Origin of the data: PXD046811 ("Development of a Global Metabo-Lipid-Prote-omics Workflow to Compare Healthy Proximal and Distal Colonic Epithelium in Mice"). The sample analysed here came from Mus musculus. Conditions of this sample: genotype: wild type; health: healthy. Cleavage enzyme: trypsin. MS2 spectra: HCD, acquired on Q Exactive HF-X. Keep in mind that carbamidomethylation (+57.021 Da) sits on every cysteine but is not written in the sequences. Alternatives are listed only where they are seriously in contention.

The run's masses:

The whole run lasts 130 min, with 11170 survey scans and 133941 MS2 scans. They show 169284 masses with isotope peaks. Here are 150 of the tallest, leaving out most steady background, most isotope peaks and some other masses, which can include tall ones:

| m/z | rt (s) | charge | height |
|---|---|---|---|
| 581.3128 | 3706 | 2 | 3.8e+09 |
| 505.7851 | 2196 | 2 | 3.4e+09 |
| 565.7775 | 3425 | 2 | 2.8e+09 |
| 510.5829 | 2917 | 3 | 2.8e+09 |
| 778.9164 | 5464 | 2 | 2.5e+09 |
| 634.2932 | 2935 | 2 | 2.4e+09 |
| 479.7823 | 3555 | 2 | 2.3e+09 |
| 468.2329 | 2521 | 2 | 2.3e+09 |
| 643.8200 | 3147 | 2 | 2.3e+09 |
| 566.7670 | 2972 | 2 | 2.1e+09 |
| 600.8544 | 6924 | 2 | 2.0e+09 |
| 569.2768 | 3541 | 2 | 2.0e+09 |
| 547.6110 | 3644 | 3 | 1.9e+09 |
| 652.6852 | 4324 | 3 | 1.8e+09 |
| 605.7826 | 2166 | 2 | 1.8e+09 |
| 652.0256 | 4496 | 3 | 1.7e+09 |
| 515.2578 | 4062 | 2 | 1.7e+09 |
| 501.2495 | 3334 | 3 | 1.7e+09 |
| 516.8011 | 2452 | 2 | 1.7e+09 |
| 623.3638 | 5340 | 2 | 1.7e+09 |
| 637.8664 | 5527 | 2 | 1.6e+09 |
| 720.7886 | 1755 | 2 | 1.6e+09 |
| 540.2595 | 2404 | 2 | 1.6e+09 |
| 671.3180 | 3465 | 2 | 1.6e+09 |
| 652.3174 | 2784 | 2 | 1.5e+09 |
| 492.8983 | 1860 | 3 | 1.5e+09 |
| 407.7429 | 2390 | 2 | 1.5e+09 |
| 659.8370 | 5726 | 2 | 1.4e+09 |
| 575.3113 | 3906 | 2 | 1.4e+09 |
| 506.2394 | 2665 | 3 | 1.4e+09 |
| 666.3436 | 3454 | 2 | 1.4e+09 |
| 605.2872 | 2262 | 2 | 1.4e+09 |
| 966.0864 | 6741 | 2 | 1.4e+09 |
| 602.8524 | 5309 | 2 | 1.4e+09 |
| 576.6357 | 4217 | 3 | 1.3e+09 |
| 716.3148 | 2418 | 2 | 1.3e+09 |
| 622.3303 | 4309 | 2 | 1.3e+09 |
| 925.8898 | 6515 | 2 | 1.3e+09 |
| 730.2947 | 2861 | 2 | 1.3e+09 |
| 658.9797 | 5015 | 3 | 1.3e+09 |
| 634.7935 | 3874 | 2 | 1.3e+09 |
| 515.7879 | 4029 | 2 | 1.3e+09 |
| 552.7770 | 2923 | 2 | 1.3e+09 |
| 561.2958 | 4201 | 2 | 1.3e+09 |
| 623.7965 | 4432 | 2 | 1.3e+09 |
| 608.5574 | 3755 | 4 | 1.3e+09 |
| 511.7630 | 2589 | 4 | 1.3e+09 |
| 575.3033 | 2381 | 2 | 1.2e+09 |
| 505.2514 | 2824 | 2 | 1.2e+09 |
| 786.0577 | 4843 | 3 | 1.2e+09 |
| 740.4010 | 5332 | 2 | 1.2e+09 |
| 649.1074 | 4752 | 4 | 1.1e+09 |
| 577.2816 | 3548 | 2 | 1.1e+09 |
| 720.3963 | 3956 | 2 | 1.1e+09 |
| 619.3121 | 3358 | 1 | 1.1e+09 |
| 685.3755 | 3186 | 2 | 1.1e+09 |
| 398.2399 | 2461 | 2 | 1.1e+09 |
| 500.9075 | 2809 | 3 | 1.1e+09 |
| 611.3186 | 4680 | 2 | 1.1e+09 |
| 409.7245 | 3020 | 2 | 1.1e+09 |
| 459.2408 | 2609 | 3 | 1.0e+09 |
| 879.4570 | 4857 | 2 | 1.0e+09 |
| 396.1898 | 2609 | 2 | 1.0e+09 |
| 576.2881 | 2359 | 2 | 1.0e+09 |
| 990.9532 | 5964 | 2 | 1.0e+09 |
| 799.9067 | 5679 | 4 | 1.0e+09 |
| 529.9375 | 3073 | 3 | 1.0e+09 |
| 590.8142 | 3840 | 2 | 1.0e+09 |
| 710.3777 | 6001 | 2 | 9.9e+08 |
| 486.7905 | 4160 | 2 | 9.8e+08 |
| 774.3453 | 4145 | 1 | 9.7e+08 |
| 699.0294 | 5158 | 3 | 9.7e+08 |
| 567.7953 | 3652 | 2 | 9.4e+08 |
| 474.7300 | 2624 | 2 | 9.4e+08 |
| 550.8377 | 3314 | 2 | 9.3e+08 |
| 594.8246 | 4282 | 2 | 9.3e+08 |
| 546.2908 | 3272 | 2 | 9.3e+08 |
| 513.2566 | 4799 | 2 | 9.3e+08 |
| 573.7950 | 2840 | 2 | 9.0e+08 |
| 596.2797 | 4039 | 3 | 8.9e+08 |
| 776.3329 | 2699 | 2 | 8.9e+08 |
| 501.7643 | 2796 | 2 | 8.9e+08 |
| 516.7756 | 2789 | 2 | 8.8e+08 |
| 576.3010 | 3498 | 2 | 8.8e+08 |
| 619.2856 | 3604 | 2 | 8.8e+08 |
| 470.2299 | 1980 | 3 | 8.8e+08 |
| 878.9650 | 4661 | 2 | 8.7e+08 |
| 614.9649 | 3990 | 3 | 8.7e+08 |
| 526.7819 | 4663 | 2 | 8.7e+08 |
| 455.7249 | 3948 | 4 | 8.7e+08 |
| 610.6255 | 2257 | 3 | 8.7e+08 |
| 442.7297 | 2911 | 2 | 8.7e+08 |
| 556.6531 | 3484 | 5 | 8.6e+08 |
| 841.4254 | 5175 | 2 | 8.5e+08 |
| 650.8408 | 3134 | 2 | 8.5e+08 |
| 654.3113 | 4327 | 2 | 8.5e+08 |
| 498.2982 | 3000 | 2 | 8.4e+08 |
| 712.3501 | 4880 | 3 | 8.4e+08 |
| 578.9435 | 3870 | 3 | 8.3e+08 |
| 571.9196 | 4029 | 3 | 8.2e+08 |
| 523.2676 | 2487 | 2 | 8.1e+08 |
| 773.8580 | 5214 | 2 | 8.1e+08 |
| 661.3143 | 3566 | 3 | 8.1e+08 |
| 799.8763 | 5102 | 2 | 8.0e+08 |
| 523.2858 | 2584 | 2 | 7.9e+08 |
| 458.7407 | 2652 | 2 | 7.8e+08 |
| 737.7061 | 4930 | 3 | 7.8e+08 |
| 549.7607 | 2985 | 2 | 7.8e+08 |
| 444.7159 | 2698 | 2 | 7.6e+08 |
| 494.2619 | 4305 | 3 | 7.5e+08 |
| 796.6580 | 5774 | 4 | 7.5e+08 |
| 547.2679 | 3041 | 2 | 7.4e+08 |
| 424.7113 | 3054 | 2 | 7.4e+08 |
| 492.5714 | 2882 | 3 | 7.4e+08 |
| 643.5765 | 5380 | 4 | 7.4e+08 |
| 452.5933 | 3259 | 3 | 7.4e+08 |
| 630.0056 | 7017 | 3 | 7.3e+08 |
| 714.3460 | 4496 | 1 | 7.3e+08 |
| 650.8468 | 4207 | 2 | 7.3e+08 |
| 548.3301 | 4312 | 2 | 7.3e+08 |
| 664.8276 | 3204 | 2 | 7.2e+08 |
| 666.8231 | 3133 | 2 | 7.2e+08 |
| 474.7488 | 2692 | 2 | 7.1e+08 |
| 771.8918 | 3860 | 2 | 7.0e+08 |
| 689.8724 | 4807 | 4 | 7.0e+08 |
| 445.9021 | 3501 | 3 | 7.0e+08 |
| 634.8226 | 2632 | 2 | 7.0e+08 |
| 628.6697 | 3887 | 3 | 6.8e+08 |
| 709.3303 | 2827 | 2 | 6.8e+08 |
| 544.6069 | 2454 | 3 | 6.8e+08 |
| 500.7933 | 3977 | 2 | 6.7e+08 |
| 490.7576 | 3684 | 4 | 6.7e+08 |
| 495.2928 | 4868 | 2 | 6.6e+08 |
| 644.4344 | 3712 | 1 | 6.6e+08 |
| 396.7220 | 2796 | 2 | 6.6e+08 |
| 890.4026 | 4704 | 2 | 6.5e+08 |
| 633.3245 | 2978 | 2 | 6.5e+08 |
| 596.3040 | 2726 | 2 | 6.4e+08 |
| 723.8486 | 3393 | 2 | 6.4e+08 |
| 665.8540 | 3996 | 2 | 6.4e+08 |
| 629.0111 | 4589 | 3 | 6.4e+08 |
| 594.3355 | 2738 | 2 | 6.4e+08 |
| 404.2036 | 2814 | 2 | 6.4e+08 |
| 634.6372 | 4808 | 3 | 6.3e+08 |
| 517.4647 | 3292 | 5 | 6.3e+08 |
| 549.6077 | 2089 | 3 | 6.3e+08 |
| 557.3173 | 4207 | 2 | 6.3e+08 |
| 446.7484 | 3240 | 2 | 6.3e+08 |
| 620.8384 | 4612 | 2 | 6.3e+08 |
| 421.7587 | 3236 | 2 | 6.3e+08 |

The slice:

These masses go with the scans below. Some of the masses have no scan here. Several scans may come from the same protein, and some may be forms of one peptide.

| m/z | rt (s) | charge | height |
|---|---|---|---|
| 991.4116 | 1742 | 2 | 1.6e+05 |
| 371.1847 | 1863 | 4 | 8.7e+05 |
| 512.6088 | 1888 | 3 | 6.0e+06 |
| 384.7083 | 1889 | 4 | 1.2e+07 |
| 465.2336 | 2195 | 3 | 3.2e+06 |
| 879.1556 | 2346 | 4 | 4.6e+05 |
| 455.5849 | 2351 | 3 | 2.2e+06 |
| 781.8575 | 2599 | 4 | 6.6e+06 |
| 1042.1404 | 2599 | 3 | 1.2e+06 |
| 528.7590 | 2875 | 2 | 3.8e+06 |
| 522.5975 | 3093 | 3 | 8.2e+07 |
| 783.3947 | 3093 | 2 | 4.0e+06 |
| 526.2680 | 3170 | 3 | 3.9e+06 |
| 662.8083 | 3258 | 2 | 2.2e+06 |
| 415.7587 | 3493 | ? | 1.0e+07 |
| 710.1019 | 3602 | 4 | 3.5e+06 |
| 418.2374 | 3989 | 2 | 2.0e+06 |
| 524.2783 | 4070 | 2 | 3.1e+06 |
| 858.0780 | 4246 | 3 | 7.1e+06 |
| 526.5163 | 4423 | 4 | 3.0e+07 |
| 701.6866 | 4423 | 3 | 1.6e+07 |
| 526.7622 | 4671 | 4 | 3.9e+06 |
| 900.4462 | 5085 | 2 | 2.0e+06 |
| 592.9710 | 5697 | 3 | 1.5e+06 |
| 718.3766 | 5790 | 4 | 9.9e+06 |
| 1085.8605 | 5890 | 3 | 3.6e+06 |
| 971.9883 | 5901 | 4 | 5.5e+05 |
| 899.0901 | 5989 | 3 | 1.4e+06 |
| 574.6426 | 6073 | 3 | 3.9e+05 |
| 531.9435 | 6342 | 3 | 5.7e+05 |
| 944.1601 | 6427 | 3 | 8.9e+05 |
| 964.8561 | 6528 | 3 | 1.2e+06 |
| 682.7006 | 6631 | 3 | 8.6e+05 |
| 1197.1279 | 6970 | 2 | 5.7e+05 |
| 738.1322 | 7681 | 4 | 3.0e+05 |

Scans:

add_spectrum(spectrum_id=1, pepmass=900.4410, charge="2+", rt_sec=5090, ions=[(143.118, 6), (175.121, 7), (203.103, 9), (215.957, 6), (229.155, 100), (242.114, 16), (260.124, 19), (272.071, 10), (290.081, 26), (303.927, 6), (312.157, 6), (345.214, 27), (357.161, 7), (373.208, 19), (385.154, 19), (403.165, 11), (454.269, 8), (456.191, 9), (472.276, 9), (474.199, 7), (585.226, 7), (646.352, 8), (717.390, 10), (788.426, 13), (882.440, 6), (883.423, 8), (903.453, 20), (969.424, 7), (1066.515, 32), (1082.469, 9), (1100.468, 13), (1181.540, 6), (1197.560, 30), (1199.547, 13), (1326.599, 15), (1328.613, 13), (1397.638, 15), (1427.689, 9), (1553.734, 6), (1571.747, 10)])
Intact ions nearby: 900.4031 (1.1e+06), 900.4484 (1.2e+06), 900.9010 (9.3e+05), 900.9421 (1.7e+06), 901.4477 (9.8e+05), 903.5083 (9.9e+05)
Ion assignments:
203.103  b2
229.155  y2
242.114  b3-H2O
260.124  b3
345.214  a4
373.208  b4
454.269  b5-H2O
472.276  b5
1328.613  y13
1427.689  y14
1553.734  b16-H2O
1571.747  b16
Peptide: TTGIVMDSGDGVTHTVPI (probable, 90%)
From: Actin, cytoplasmic 2 (Actg1, P63260) (or a close relative)

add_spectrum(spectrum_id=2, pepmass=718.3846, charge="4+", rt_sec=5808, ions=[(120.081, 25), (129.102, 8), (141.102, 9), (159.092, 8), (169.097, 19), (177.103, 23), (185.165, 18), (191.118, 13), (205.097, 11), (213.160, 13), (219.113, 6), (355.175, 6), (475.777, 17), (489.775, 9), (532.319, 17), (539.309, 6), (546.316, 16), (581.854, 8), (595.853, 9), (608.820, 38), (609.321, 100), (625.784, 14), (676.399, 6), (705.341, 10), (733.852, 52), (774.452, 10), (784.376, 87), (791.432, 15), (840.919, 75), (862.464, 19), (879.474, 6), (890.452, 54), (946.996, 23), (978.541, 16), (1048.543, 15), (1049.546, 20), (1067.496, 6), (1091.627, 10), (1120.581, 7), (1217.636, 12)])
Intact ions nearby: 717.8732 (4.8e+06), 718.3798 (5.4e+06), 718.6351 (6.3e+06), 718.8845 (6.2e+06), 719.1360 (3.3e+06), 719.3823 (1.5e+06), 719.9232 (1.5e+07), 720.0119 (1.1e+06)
Ion assignments:
120.081  imm F
159.092  imm W
177.103  a2
185.165  internal VI-CO
205.097  b2
213.160  internal VI
489.775  b9^2
546.316  b10^2
595.853  b11^2
705.341  y12^2
733.852  y13^2
784.376  y14^2
840.919  y15^2
879.474  b8
890.452  y16^2
946.996  y17^2
978.541  b9
1067.496  y10
1091.627  b10
Peptide: GFFKKGDVVIVLTGWRPGSGFTNTMR (probable, 90%)
From: Pyruvate kinase PKM (Pkm, P52480)
Another precursor seems to contribute: AFPAWADTSILSR, charge 2, m/z 717.87; its peaks: b2 219.113, y6 676.399, y7 791.432, y8 862.464, y9 1048.543

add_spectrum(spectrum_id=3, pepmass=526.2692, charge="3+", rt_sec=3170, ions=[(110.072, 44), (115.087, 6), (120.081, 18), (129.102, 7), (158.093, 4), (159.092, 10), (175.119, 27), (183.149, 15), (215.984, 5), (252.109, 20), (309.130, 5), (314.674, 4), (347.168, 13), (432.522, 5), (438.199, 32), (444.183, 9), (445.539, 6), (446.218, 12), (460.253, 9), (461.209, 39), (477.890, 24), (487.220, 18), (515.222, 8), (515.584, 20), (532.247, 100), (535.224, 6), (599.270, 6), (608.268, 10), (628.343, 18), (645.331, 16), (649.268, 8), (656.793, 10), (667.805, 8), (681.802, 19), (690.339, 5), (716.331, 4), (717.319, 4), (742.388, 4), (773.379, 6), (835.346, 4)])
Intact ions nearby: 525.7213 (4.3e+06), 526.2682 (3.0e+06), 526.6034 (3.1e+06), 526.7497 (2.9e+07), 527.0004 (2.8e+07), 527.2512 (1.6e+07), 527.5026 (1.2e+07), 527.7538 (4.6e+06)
Ion assignments:
120.081  imm F
158.093  b3^2
175.119  y1
314.674  y6^2
446.218  b4
460.253  y4
628.343  y6
690.339  b6
773.379  b7-H2O
Peptide: RSAMPFTASPAPSTR (probable, 85%)
From: PDZ and LIM domain protein 1 (Pdlim1, O70400)

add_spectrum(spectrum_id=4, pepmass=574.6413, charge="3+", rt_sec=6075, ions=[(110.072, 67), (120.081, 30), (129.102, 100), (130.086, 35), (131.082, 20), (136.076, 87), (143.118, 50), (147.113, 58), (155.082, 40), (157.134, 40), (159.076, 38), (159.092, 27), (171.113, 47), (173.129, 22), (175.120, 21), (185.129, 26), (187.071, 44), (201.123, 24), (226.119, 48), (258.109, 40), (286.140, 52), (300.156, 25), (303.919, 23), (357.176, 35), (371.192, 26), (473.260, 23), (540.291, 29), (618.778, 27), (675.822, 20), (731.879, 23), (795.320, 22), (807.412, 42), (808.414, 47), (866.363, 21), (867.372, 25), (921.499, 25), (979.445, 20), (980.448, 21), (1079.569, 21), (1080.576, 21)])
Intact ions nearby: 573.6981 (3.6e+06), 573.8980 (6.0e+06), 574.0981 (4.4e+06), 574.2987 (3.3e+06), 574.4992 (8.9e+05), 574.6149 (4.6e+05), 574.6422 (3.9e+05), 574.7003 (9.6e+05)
Ion assignments:
110.072  imm H
120.081  imm F
129.102  y1-H2O
130.086  y1-NH3
136.076  imm Y
147.113  y1
159.092  imm W
618.778  b9^2
731.879  y11^2
Peptide: KMWDYFHEVLLIK (probable, 90%)
From: Ectonucleotide pyrophosphatase/phosphodiesterase family member 3 (Enpp3, Q6DYE8)

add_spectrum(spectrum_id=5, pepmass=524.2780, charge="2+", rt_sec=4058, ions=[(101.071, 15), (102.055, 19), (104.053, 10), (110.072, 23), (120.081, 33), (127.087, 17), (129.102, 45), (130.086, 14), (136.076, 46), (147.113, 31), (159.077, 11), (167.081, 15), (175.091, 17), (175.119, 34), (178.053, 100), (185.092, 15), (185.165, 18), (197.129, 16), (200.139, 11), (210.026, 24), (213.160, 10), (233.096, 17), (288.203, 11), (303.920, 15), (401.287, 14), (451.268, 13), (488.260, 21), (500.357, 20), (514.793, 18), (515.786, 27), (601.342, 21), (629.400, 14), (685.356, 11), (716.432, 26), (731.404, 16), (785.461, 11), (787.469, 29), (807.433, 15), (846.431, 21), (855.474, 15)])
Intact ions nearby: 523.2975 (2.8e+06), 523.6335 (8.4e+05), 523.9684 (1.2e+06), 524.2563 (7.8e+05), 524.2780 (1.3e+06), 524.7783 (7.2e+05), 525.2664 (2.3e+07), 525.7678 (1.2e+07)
Ion assignments:
102.055  a1
104.053  imm M
175.119  y1
233.096  a2
288.203  y2
401.287  y3
500.357  y4
629.400  y5
716.432  y6
787.469  y7
Peptide: EMASEVLLR (secure, 99%)
From: DNA fragmentation factor subunit alpha (Dffa, O54786)
Another precursor seems to contribute: LSRQEAVALLQGQR, charge 3, m/z 523.63; its peaks: y4 488.260, y5 601.342, y7 785.461, b8 855.474

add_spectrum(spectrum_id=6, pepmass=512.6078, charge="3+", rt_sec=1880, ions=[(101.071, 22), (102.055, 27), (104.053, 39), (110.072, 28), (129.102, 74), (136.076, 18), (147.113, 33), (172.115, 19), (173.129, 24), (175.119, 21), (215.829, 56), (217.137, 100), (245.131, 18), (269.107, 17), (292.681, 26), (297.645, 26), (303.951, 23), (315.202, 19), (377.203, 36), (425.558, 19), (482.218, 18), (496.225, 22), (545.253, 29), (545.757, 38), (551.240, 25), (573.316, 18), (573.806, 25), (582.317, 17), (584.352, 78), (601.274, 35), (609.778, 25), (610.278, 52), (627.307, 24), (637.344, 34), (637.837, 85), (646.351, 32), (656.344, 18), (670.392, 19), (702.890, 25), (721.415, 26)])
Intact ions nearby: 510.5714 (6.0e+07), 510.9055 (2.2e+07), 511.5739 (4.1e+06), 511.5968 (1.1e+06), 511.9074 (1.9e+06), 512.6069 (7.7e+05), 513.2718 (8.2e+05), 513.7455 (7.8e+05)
Ion assignments:
101.071  imm Q
102.055  imm E
104.053  imm M
110.072  imm H
175.119  y1
217.137  a2
245.131  b2
292.681  y5^2
573.316  y10-H2O^2
573.806  y10-NH3^2
582.317  y10^2
584.352  y5
637.344  y11-H2O^2
637.837  y11-NH3^2
646.351  y11^2
702.890  y12^2
721.415  y6
Peptide: MLQQEGKHPAQLR (secure, 99%)
From: Pyrroline-5-carboxylate reductase 3 (Pycr3, Q9DCC4)

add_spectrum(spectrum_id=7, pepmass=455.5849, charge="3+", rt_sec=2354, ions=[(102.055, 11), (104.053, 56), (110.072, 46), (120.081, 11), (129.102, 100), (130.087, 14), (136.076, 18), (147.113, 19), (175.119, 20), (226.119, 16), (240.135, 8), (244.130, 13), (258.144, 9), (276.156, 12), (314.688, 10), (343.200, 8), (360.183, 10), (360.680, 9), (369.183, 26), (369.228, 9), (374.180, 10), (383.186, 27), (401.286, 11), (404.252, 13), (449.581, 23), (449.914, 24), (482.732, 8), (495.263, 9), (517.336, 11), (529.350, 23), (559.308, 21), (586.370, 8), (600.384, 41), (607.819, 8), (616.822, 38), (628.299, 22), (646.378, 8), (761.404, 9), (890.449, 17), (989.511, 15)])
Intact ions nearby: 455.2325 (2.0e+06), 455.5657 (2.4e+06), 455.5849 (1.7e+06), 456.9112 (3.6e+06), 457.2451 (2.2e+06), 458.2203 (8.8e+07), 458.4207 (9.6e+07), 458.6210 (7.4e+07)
Ion assignments:
102.055  imm E
110.072  imm H
175.119  y1
369.228  y6^2
374.180  b6-H2O^2
383.186  b6^2
401.286  y3
449.581  precursor-H2O^3
449.914  precursor-NH3^3
482.732  b8^2
495.263  b4-H2O
529.350  y4
600.384  y5
628.299  b5
Peptide: RLENN(+0.98)HAQLLR (uncertain, 50%) / RLEN(+0.98)NHAQLLR (uncertain, 45%)
Positional isomers that this scan does not fully resolve.
From: Caveolae-associated protein 2 (Cavin2, Q63918)

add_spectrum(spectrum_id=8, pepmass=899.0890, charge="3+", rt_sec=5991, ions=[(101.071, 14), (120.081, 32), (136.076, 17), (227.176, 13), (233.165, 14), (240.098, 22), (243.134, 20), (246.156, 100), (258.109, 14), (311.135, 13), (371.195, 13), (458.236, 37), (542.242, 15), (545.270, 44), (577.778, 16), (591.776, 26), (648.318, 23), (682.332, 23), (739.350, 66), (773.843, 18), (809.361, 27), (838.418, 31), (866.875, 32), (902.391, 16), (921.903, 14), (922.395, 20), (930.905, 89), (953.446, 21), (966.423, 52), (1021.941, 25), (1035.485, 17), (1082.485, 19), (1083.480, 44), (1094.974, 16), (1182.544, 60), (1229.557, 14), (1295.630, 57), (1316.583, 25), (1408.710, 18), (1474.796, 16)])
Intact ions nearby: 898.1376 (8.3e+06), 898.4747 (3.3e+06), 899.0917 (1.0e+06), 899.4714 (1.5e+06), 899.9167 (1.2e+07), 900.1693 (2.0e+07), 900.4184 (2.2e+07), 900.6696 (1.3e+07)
Ion assignments:
101.071  imm Q
136.076  imm Y
542.242  b10^2
1083.480  b10
Peptide: TATNGHCIDIYACALDQTGLLEMK (uncertain, 60%)
From: Protein transport protein Sec23B (Sec23b, Q9D662), if the peptide is right
Another precursor seems to contribute: FLSEHPGGEEVLLEQAGADATESFEDVGHSPDAR, charge 4, m/z 899.92; its peaks: y2 246.156, y4 458.236, y5 545.270, y6 682.332, y7 739.350, y8 838.418, y9 953.446, y10 1082.485, b11 1182.544, y11 1229.557, b12 1295.630, y12 1316.583, b13 1408.710

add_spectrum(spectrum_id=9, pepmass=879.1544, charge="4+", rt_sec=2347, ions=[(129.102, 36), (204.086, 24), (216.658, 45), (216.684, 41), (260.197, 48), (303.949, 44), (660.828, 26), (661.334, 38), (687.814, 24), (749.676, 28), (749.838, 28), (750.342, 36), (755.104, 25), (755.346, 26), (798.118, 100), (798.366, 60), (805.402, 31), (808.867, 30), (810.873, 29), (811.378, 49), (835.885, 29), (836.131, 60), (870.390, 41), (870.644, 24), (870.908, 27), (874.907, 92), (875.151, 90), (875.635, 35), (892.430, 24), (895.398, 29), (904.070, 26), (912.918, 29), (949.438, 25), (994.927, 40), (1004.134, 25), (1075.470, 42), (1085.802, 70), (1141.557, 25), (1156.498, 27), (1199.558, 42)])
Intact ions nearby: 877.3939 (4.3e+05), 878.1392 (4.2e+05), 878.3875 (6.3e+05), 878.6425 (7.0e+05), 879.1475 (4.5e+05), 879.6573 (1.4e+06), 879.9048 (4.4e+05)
Ion assignments:
129.102  y1-H2O
260.197  y2
687.814  b14^2
805.402  y8
808.867  b16^2
874.907  precursor-NH3^4
875.151  precursor-NH3^4 iso1
892.430  y9
949.438  y18^2
994.927  b20^2
1156.498  y22^2
Peptide: SSSKDSRPSQAAGDNQGDEAKEQTFSGGTSQDIK (uncertain, 60%)
From: Thyroid hormone receptor-associated protein 3 (Thrap3, Q569Z6), if the peptide is right

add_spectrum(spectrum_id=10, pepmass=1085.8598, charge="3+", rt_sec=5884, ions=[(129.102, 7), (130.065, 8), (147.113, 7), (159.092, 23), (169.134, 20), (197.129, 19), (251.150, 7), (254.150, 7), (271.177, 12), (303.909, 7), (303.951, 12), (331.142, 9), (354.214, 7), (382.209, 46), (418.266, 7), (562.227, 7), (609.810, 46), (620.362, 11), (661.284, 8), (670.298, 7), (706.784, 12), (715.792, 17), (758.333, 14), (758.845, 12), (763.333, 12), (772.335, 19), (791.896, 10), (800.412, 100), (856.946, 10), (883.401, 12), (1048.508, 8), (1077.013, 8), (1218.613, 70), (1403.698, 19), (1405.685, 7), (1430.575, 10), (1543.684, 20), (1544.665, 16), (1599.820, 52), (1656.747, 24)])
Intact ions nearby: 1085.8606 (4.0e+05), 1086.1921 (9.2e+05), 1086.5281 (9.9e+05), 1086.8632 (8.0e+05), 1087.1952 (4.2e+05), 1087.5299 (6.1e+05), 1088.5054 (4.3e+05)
Ion assignments:
129.102  y1-H2O
147.113  y1
159.092  imm W
169.134  internal PV-CO
197.129  internal PV
251.150  b2
254.150  internal PVG
331.142  internal GSW
382.209  internal PVGQ
418.266  y4
609.810  y11^2
620.362  y6
706.784  b13-H2O^2
715.792  b13^2
763.333  b14-H2O^2
772.335  b14^2
791.896  y15-NH3^2
800.412  y15^2
856.946  y16^2
883.401  b8
1218.613  y11
1403.698  y13
1430.575  b13
1543.684  b14
1599.820  y15
1656.747  b15
Peptide: LHVDTGMEGSWCGLIPVGQPCNQVTTTGLK (probable, 90%)
From: Thiamine pyrophosphokinase 1 (Tpk1, Q9R0M5)

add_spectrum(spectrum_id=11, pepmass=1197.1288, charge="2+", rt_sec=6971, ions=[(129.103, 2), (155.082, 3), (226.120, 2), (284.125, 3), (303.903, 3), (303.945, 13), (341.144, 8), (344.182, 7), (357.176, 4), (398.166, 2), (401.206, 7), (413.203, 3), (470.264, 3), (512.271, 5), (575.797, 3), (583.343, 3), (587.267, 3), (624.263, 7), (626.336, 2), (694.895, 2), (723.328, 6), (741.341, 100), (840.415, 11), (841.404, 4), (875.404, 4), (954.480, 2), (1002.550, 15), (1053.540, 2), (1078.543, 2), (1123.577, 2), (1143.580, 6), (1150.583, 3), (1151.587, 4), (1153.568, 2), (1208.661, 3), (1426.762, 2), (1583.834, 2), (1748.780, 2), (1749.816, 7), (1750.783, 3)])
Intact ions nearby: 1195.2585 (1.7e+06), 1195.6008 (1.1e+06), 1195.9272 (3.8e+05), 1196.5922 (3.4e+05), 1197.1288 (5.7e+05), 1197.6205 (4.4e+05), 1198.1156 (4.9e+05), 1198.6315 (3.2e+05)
Ion assignments:
155.082  internal PG
284.125  internal EGP
341.144  internal PGGE
344.182  y3
357.176  b3
398.166  internal PGGEG
401.206  y4
470.264  b4
583.343  b5
587.267  y6
723.328  y8-H2O
741.341  y8
840.415  y9
1078.543  b10-NH3
1208.661  b11
Peptide: LDQILLNGNNITMLVPGGEGPEV (probable, 90%)
From: U6 snRNA-associated Sm-like protein LSm5 (Lsm5, P62322)

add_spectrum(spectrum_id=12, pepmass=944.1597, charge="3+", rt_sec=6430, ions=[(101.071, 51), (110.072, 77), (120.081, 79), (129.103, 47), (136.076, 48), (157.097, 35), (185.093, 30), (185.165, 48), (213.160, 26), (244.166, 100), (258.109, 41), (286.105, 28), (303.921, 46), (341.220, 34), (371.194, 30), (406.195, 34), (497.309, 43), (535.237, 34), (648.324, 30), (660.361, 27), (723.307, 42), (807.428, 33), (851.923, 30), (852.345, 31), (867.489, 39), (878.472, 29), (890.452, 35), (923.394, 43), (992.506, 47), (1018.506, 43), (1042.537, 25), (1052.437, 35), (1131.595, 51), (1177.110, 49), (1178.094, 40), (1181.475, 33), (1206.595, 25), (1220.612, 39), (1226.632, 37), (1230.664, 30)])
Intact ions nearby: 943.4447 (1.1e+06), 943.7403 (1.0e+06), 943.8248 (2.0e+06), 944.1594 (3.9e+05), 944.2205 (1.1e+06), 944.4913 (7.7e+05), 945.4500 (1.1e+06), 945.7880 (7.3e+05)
Ion assignments:
101.071  a1
120.081  imm F
129.103  y1-H2O
258.109  b2
341.220  internal VLQ
371.194  b3
406.195  y4
535.237  y5
648.324  y6
890.452  y8
1018.506  y9
1131.595  y10
1230.664  y11
Peptide: QELNEPPKQSTSFLVLQEILESDGK as its M+1 isotope (probable, 85%)
From: PDZ and LIM domain protein 1 (Pdlim1, O70400)

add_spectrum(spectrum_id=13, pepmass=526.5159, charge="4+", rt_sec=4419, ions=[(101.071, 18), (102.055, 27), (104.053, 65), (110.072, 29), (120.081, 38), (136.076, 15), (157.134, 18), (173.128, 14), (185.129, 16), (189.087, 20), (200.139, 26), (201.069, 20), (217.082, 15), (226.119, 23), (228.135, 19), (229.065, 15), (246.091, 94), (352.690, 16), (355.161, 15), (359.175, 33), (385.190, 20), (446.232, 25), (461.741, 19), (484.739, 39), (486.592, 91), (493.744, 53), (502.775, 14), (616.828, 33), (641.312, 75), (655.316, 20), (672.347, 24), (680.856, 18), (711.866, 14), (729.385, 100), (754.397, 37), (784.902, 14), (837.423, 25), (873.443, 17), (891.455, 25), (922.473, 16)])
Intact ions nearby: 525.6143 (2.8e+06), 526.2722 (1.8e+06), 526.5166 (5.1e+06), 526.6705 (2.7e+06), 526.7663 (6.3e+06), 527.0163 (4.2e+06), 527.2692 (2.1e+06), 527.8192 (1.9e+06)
Ion assignments:
101.071  imm Q
102.055  imm E
104.053  imm M
110.072  imm H
157.134  internal LA-CO
185.129  internal LA
189.087  internal SE-CO
200.139  internal NL-CO
217.082  internal SE
226.119  internal PQ
228.135  internal NL
229.065  b2-NH3
246.091  b2
355.161  internal EPQ
359.175  b3
446.232  y8^2
486.592  y13^3
502.775  y9^2
616.828  y11^2
641.312  y6
672.347  y12-NH3^2
680.856  y12^2
729.385  y13^2
754.397  y7
784.902  y14-H2O^2
837.423  y15^2
873.443  y8-H2O
891.455  y8
Peptide: MNLASEPQEVLHIGSAHNR (secure, 99%)
From: PDZ and LIM domain protein 1 (Pdlim1, O70400)

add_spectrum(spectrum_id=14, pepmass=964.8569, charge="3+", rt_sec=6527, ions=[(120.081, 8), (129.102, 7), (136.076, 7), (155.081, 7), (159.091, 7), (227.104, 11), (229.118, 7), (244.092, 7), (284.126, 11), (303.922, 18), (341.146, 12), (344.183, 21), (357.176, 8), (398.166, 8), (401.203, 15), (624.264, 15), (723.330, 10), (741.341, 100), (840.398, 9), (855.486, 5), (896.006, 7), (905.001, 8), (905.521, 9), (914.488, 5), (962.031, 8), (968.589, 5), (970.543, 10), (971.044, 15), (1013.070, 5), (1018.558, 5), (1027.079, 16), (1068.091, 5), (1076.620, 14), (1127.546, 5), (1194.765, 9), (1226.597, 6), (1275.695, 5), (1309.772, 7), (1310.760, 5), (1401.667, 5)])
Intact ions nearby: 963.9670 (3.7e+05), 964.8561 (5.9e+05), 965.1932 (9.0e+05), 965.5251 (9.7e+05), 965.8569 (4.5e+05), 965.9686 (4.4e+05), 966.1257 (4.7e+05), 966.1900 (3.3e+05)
Against scan 11, this peptide measures about 499.31 Da heavier. The peaks in common include that scan's y3, y4, y8 and y9.
Ion assignments:
155.081  internal PG
227.104  internal PE
229.118  y2-H2O
244.092  internal DQ
284.126  internal EGP
341.146  internal PGGE
344.183  y3
357.176  internal LDQ
398.166  internal PGGEG
401.203  y4
723.330  y8-H2O
741.341  y8
840.398  y9
896.006  b16-H2O^2
905.001  b16^2
962.031  b17-NH3^2
968.589  b8
970.543  b17^2
971.044  b17^2 iso1
1018.558  b18-NH3^2
1027.079  b18^2
1068.091  b19-NH3^2
1076.620  b19^2
1194.765  b10
1309.772  b11
Peptide: RITKLDQILLN(+0.98)GNNITMLVPGGEGPEV (favoured, 80%)
From: U6 snRNA-associated Sm-like protein LSm5 (Lsm5, P62322), if the peptide is right

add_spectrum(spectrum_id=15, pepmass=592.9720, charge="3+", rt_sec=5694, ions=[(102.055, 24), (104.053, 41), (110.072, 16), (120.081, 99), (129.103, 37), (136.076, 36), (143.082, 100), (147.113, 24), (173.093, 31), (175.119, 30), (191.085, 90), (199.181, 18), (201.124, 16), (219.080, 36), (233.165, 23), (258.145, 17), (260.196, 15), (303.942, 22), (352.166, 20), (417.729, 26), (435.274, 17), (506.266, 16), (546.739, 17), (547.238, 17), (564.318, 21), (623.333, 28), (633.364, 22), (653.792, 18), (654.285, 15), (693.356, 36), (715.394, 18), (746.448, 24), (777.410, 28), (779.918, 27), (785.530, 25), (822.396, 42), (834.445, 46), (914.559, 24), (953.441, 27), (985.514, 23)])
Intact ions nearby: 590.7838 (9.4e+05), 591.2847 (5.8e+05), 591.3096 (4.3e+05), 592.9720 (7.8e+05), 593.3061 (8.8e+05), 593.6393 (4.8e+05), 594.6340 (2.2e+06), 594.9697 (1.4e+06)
Ion assignments:
102.055  imm E
104.053  imm M
110.072  imm H
120.081  imm F
129.103  y1-H2O
147.113  y1
191.085  a2
219.080  b2
258.145  y2-H2O
623.333  y5
715.394  y13^2
777.410  y7
779.918  y14^2
985.514  y9
Peptide: SMEAIFLAHGPSFIEK (probable, 90%)
From: Ectonucleotide pyrophosphatase/phosphodiesterase family member 3 (Enpp3, Q6DYE8)

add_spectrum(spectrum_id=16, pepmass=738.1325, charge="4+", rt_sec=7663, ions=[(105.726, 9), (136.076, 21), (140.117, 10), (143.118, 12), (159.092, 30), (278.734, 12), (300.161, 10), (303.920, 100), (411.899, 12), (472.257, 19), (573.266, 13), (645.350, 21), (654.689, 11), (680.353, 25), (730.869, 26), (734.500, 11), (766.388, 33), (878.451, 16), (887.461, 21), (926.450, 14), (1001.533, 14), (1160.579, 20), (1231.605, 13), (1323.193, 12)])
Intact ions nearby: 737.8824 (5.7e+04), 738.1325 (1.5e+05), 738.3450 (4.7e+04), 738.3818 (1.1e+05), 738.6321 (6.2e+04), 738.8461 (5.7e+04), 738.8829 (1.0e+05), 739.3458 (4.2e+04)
Ion assignments:
136.076  imm Y
159.092  imm W
300.161  b3
472.257  y4
573.266  b5
680.353  y12^2
730.869  y13^2
766.388  y14^2
878.451  y16-H2O^2
887.461  y16^2
1160.579  y9
1231.605  y10
Peptide: ADIWSFGITAIELATGAAPYHKYPPMK as its M+1 isotope (probable, 90%)
From: Serine/threonine-protein kinase OSR1 (Oxsr1, Q6P9R2)

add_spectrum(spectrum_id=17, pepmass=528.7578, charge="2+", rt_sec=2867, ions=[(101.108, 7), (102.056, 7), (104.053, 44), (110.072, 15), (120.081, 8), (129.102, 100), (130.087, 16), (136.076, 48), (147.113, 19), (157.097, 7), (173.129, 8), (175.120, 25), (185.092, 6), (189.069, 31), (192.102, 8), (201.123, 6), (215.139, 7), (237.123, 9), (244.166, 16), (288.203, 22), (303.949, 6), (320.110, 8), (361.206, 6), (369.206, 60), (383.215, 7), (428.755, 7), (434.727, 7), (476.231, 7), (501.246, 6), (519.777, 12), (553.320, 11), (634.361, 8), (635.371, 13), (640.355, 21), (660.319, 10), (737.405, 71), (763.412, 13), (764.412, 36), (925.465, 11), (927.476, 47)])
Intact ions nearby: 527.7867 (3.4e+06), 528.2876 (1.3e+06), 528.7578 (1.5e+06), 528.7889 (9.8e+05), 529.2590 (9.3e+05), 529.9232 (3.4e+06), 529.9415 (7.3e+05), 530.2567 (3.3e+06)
Ion assignments:
104.053  imm M
110.072  imm H
175.120  y1
189.069  b2
320.110  b3
369.206  y7^2
383.215  y3
434.727  y8^2
553.320  y5
640.355  y6
737.405  y7
925.465  y9
Peptide: MGMPSGLAHR (secure, 99%)
From: Pyrroline-5-carboxylate reductase 3 (Pycr3, Q9DCC4)

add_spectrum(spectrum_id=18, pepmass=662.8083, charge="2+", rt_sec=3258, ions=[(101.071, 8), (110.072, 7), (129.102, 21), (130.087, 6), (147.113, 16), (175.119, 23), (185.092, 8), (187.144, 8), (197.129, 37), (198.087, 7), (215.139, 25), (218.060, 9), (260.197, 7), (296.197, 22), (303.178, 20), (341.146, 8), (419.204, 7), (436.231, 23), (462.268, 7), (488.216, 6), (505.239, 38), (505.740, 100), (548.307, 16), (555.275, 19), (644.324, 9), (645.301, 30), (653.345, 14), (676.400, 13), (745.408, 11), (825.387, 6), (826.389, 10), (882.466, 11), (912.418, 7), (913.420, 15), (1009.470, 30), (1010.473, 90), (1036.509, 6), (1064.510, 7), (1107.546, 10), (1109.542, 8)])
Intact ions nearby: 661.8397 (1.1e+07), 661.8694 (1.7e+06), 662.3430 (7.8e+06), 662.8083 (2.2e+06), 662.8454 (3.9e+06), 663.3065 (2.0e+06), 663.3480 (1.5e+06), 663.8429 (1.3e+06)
Ion assignments:
175.119  y1
218.060  b2
462.268  y4
676.400  y6
1036.509  y9
1107.546  y10
Peptide: GCADNMTLTVSR (probable, 90%)
From: PDZ and LIM domain protein 1 (Pdlim1, O70400)

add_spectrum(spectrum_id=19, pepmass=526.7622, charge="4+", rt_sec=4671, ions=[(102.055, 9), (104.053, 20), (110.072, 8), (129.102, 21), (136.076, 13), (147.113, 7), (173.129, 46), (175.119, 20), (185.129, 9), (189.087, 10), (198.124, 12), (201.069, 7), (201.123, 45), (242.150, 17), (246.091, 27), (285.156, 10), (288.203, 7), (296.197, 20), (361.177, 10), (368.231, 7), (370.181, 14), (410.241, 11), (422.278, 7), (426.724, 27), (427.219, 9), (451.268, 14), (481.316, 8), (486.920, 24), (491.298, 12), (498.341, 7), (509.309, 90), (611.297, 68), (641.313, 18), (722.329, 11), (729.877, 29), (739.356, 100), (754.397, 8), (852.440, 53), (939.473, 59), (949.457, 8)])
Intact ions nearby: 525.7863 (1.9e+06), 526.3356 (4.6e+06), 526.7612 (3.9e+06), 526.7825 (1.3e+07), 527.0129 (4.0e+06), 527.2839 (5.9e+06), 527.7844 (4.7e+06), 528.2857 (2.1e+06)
Relative to scan 13, this peptide measures about 0.99 Da heavier. Recurring here: that scan's b2, y6 and y7. Moved by the same mass, divided by the ion's charge: scan 13's y13^2 to 729.877, y13^3 to 486.920.
Ion assignments:
102.055  imm E
104.053  imm M
110.072  imm H
175.119  y1
246.091  b2
486.920  y13^3
641.313  y6
729.877  y13^2
754.397  y7
Peptide: MNLASEPQ(+0.98)EVLHIGSAHNR (favoured, 75%)
From: PDZ and LIM domain protein 1 (Pdlim1, O70400), if the peptide is right

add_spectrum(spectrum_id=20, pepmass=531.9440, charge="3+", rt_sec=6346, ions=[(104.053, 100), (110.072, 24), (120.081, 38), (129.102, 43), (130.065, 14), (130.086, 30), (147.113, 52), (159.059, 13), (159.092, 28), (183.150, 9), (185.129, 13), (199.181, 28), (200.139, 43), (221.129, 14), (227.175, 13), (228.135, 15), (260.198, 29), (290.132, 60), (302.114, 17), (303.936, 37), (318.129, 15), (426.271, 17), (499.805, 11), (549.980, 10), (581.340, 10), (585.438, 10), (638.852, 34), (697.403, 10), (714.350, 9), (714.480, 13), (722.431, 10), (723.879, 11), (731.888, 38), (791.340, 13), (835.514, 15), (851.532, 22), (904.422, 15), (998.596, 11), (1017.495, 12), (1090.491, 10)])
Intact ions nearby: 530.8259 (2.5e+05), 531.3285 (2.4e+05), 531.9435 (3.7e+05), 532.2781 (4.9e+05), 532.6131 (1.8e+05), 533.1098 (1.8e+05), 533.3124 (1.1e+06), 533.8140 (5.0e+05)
Ion assignments:
104.053  imm M
110.072  imm H
120.081  imm F
129.102  y1-H2O
130.086  y1-NH3
147.113  y1
159.092  imm W
199.181  internal LL-CO
227.175  internal LL
260.198  y2
290.132  a2
302.114  internal WD
318.129  b2
426.271  y7^2
499.805  y8^2
581.340  y9^2
585.438  y5
638.852  y10^2
714.480  y6
731.888  y11^2
851.532  y7
998.596  y8
Peptide: MWDYFHEVLLIK (secure, 99%)
From: Ectonucleotide pyrophosphatase/phosphodiesterase family member 3 (Enpp3, Q6DYE8)

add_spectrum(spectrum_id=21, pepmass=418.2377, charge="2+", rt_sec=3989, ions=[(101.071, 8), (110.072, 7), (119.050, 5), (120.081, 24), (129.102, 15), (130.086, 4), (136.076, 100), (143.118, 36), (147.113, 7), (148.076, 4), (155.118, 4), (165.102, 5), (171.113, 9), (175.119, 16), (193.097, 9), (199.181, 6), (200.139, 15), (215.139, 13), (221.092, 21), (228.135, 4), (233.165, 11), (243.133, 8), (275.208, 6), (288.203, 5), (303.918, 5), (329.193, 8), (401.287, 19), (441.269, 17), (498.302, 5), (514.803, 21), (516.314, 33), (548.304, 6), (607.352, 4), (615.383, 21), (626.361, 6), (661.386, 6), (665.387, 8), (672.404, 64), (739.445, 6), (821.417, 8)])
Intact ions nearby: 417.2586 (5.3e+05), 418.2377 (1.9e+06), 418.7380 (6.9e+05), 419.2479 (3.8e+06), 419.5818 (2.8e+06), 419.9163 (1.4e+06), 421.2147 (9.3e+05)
Ion assignments:
136.076  imm Y
175.119  y1
193.097  a2
221.092  b2
288.203  y2
401.287  y3
441.269  internal VDLI
498.302  y4-H2O
516.314  y4
615.383  y5
672.404  y6
Peptide: YGVDLIR (secure, 99%)
From: WD repeat-containing protein 82 (Wdr82, Q8BFQ4)

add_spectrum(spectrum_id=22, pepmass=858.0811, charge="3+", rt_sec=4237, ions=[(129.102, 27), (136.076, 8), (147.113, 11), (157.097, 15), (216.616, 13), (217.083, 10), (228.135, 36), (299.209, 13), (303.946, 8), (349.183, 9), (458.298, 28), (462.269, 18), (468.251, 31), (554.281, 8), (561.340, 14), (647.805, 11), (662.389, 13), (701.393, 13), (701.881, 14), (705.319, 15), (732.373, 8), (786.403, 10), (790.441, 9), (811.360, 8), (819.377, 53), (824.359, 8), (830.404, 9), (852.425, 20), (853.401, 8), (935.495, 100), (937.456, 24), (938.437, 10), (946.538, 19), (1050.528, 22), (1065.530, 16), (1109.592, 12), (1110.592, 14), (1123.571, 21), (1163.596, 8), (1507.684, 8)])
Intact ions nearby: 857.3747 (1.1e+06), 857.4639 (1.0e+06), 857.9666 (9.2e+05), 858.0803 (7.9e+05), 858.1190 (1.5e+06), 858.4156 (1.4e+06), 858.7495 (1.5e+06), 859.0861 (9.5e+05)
Ion assignments:
136.076  imm Y
217.083  b2
299.209  internal LKG
349.183  y3
462.269  y4
468.251  y8^2
561.340  y5
647.805  b12^2
705.319  b13^2
819.377  b15^2
824.359  b7
935.495  y8
1050.528  y9
1065.530  b9
1163.596  y10
1507.684  y14
Peptide: TDLNHENLKGGDDLDPNYVLSSR (probable, 90%)
From: Creatine kinase M-type (Ckm, P07310)
Another precursor seems to contribute: VGAVNADKHQSLGGQYGVQGFPTIK, charge 3, m/z 857.78; its peaks: y1 147.113, b2 157.097, b3 228.135, y4 458.298, y6 662.389, y7 790.441, y9 946.538, y10 1109.592

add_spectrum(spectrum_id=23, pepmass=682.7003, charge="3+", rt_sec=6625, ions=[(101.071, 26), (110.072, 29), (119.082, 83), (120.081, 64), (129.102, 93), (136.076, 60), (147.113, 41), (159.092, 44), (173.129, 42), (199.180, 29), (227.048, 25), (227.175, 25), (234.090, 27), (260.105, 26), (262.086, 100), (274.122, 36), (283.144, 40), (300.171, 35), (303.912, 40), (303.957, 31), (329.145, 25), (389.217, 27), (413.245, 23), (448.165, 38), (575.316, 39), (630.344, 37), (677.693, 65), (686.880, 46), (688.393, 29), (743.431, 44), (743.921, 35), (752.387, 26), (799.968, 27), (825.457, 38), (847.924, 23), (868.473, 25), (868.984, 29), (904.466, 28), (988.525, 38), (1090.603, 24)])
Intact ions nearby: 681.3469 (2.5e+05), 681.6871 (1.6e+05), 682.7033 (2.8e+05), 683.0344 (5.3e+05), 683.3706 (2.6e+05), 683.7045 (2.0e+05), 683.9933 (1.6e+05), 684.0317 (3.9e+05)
Ion assignments:
110.072  imm H
129.102  y1-H2O
136.076  imm Y
147.113  y1
159.092  imm W
199.180  internal LI-CO
227.175  internal LI
234.090  a2
262.086  b2
300.171  internal WL
448.165  b3
575.316  y7
630.344  y13^2
686.880  y14^2
688.393  y8
743.431  y15^2
799.968  y16^2
825.457  y9
988.525  y10
Peptide: TCWLILASIYHLGAAGATK (secure, 99%)
From: Unconventional myosin-XVIIIa (Myo18a, Q9JMH9)

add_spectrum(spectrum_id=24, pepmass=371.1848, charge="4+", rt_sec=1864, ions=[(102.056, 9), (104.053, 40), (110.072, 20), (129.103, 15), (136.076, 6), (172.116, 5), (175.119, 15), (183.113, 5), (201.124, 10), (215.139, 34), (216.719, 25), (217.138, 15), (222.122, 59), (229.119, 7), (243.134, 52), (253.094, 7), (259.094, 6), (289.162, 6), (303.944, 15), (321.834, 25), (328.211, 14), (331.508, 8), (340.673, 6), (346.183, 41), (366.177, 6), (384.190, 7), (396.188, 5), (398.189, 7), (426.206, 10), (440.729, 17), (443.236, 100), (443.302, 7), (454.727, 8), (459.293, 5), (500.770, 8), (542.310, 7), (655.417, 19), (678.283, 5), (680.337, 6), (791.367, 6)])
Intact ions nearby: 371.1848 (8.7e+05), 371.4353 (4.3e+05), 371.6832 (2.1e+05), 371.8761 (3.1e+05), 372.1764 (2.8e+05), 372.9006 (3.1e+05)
Ion assignments:
102.056  imm E
104.053  imm M
110.072  imm H
175.119  y1
201.124  internal LD-CO
217.138  a2
222.122  y4^2
229.119  internal LD
253.094  internal DH
289.162  y2
346.183  y3
366.177  internal LDH
426.206  y4-NH3
443.236  y4
542.310  y5
Peptide: MLDHEGKEVPGNR (probable, 90%)
From: Pre-mRNA-splicing factor ISY1 homolog (Isy1, Q69ZQ2)

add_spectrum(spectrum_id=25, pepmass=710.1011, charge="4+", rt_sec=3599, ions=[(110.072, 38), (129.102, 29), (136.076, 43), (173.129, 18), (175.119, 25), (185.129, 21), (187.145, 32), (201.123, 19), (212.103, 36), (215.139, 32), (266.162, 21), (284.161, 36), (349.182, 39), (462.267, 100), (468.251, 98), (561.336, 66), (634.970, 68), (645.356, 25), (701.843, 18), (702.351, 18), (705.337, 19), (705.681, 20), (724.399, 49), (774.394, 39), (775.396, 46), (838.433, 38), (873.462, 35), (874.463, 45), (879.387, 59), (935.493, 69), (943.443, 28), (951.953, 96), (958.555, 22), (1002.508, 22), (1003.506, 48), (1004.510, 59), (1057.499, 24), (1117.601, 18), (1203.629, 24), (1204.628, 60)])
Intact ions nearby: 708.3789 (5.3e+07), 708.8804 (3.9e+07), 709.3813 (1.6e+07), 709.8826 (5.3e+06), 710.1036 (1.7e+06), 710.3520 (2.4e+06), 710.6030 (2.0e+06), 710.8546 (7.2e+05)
Compared with scan 22, the neutral mass is about 265.15 Da heavier. Shared peaks include scan 22's y3, y4, y5, y8 and y8^2. Shifted by that mass, divided by the ion's charge: scan 22's b15^2 to 951.953 (b17^2 here).
Ion assignments:
110.072  imm H
136.076  imm Y
173.129  internal LS-CO
175.119  y1
201.123  internal LS
212.103  internal PN
266.162  b2
349.182  y3
462.267  y4
468.251  y8^2
561.336  y5
634.970  b17^3
705.337  b19^3
724.399  y6
935.493  y8
943.443  b17-NH3^2
951.953  b17^2
1057.499  b19^2
Peptide: HKTDLNHENLKGGDDLDPNYVLSSR (probable, 90%)
From: Creatine kinase M-type (Ckm, P07310)

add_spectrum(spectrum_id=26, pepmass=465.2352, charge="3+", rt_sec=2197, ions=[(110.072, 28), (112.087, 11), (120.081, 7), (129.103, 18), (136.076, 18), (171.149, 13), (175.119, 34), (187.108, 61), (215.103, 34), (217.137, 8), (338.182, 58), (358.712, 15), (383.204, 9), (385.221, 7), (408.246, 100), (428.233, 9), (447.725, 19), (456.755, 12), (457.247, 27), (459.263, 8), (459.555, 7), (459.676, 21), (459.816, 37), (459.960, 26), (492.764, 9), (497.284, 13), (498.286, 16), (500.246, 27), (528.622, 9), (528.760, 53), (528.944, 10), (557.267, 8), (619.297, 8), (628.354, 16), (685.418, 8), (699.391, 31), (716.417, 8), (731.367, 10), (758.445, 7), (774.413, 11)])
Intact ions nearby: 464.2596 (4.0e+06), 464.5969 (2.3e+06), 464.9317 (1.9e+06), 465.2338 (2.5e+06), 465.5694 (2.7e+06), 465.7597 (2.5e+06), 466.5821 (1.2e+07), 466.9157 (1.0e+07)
Ion assignments:
112.087  imm R-NH3
136.076  imm Y
175.119  y1
338.182  y2
383.204  y6^2
385.221  b3
447.725  y7^2
459.555  precursor-NH3^3
500.246  b4
528.760  b9^2
619.297  y10^2
Peptide: RLDDEGVRDYR (probable, 90%)
From: UPF3 regulator of nonsense transcripts homolog B (yeast) (Upf3b, Q3ULL6)

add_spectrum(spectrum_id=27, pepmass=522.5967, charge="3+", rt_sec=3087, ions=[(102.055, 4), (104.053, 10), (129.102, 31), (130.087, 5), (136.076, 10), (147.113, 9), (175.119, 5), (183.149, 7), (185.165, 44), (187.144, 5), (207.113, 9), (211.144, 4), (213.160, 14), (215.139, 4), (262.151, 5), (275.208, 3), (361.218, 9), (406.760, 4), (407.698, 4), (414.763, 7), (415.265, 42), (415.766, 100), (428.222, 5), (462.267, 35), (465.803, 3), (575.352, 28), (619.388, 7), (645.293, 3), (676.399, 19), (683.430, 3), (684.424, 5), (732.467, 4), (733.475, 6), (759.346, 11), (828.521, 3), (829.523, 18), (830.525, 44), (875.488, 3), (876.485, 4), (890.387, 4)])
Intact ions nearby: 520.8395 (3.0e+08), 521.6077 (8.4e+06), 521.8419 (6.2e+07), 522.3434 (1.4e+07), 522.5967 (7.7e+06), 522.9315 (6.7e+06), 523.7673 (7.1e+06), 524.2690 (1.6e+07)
Relative to scan 18, this peptide measures about 241.17 Da heavier. The peaks in common include scan 18's y1, y4 and y6.
Ion assignments:
104.053  imm M
175.119  y1
262.151  y2
361.218  y3
462.267  y4
575.352  y5
676.399  y6
759.346  b7
890.387  b8
Peptide: IKGCADNMTLTVSR (secure, 99%)
From: PDZ and LIM domain protein 1 (Pdlim1, O70400)

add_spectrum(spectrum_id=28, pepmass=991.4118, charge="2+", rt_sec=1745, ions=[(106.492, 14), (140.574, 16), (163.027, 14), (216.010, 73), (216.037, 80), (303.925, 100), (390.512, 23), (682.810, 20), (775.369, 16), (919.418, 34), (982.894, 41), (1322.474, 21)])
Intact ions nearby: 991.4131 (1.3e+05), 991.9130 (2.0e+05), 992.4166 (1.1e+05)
Ion assignments:
775.369  y7
919.418  y9
982.894  precursor-NH3^2
1322.474  b12
Peptide: (+42.01)-MENSDSNDKGSDQSAAQR (uncertain, 60%)
From: E3 ubiquitin-protein ligase RLIM (Rlim, Q9WTV7), if the peptide is right

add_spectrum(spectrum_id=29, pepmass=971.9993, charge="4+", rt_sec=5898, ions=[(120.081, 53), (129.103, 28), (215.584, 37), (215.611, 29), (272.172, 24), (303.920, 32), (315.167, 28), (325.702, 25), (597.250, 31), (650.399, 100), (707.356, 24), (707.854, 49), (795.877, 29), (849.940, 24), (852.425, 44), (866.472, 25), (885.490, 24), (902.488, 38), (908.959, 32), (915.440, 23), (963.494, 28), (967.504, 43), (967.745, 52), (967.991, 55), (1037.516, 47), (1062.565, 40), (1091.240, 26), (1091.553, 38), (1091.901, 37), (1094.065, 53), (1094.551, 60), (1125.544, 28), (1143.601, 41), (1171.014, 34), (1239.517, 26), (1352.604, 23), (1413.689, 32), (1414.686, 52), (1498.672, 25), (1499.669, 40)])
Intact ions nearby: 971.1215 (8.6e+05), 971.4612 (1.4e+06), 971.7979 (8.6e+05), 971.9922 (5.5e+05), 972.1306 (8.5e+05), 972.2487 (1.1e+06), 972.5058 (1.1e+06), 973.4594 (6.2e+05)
Ion assignments:
120.081  imm F
597.250  b5-NH3
795.877  y15^2
849.940  b15^2
852.425  y16^2
902.488  y8
908.959  y17^2
967.504  precursor-H2O^4
967.745  precursor-NH3^4
967.991  precursor-NH3^4 iso1
1037.516  y19^2
1091.240  y30^3
1094.065  y20^2
1143.601  y21^2
Peptide: QELNEPPKQSTSFLVLQEILESDGKGDPNKPSGFR (uncertain, 60%)
From: PDZ and LIM domain protein 1 (Pdlim1, O70400), if the peptide is right

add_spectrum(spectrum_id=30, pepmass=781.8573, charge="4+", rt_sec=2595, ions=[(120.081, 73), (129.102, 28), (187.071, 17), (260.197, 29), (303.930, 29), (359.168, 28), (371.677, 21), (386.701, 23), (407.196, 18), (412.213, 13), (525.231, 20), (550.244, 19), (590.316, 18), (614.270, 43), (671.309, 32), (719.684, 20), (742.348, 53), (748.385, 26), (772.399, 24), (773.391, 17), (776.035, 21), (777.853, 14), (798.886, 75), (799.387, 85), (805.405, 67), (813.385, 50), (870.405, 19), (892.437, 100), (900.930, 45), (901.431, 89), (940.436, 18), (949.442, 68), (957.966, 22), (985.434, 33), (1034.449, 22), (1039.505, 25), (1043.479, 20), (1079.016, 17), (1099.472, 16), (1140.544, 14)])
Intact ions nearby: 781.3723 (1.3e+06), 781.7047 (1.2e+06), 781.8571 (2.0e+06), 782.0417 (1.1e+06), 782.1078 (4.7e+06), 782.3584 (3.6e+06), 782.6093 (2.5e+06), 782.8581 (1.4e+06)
Ion assignments:
120.081  imm F
129.102  y1-H2O
260.197  y2
359.168  b3
371.677  b7^2
407.196  b8^2
550.244  b11^2
590.316  y5
614.270  b12^2
671.309  b6
742.348  b7
748.385  y7
805.405  y8
813.385  b8
870.405  b9
892.437  y9
940.436  y18-H2O^2
949.442  y18^2
985.434  b10
1034.449  b20-H2O^2
1039.505  y10
1099.472  b11
1140.544  y11
Peptide: DSRPSQAAGDNQGDEAKEQTFSGGTSQDIK (secure, 99%)
From: Thyroid hormone receptor-associated protein 3 (Thrap3, Q569Z6)

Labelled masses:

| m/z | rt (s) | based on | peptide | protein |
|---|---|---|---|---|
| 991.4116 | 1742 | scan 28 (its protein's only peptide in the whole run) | (+42.01)-MENSDSNDKGSDQSAAQR (uncertain) | Rlim, if the peptide is right (rests on one peptide) |
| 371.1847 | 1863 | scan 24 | MLDHEGKEVPGNR | Isy1 |
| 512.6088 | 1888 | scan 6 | MLQQEGKHPAQLR | Pycr3 |
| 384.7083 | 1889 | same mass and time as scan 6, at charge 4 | MLQQEGKHPAQLR | Pycr3 |
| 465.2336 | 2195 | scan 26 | RLDDEGVRDYR | Upf3b |
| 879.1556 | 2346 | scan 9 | SSSKDSRPSQAAGDNQGDEAKEQTFSGGTSQDIK (uncertain) | Thrap3, if the peptide is right |
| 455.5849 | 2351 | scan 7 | RLENN(+0.98)HAQLLR (site uncertain) | Cavin2 |
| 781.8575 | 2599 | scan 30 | DSRPSQAAGDNQGDEAKEQTFSGGTSQDIK | Thrap3 |
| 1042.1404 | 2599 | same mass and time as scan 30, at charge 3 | DSRPSQAAGDNQGDEAKEQTFSGGTSQDIK | Thrap3 |
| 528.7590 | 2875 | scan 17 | MGMPSGLAHR | Pycr3 |
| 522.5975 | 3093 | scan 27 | IKGCADNMTLTVSR | Pdlim1 |
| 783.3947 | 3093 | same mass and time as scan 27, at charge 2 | IKGCADNMTLTVSR | Pdlim1 |
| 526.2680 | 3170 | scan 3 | RSAMPFTASPAPSTR | Pdlim1 |
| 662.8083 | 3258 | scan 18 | GCADNMTLTVSR | Pdlim1 |
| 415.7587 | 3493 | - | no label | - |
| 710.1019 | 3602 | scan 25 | HKTDLNHENLKGGDDLDPNYVLSSR | Ckm |
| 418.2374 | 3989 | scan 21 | YGVDLIR | Wdr82 |
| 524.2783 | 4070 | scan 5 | EMASEVLLR | Dffa |
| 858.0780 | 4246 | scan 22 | TDLNHENLKGGDDLDPNYVLSSR | Ckm |
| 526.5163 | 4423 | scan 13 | MNLASEPQEVLHIGSAHNR | Pdlim1 |
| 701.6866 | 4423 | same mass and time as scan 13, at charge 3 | MNLASEPQEVLHIGSAHNR | Pdlim1 |
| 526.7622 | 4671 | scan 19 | MNLASEPQ(+0.98)EVLHIGSAHNR (uncertain) | Pdlim1, if the peptide is right |
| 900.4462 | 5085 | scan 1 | TTGIVMDSGDGVTHTVPI | Actg1 (or a close relative) |
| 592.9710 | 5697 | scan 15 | SMEAIFLAHGPSFIEK | Enpp3 |
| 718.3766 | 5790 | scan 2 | GFFKKGDVVIVLTGWRPGSGFTNTMR | Pkm |
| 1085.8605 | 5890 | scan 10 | LHVDTGMEGSWCGLIPVGQPCNQVTTTGLK | Tpk1 |
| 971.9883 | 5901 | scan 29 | QELNEPPKQSTSFLVLQEILESDGKGDPNKPSGFR (uncertain) | Pdlim1, if the peptide is right |
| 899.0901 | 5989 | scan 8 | TATNGHCIDIYACALDQTGLLEMK (uncertain) | Sec23b, if the peptide is right |
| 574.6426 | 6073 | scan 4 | KMWDYFHEVLLIK | Enpp3 |
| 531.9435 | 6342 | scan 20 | MWDYFHEVLLIK | Enpp3 |
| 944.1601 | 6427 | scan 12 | QELNEPPKQSTSFLVLQEILESDGK as its M+1 isotope | Pdlim1 |
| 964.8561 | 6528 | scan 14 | RITKLDQILLN(+0.98)GNNITMLVPGGEGPEV (uncertain) | Lsm5, if the peptide is right |
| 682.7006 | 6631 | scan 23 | TCWLILASIYHLGAAGATK | Myo18a |
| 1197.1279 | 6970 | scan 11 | LDQILLNGNNITMLVPGGEGPEV | Lsm5 |
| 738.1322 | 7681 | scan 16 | ADIWSFGITAIELATGAAPYHKYPPMK as its M+1 isotope | Oxsr1 |

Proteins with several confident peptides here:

- Scans 3, 12, 13, 18 and 27: 5 peptides of PDZ and LIM domain protein 1 (Pdlim1, O70400). These scans cover residues 70-83, 104-136 and 202-226 of its 327 residues. Scans 19 and 29 may belong here too.
- Scans 4, 15 and 20: 3 peptides of Ectonucleotide pyrophosphatase/phosphodiesterase family member 3 (Enpp3, Q6DYE8). These scans cover residues 490-505 and 722-734 of its 874 residues.
- Scans 6 and 17: 2 peptides of Pyrroline-5-carboxylate reductase 3 (Pycr3, Q9DCC4). These scans cover residues 198-207 and 219-231 of its 274 residues.
- Scans 22 and 25: 2 peptides of Creatine kinase M-type (Ckm, P07310). These scans cover residues 106-130 of its 381 residues.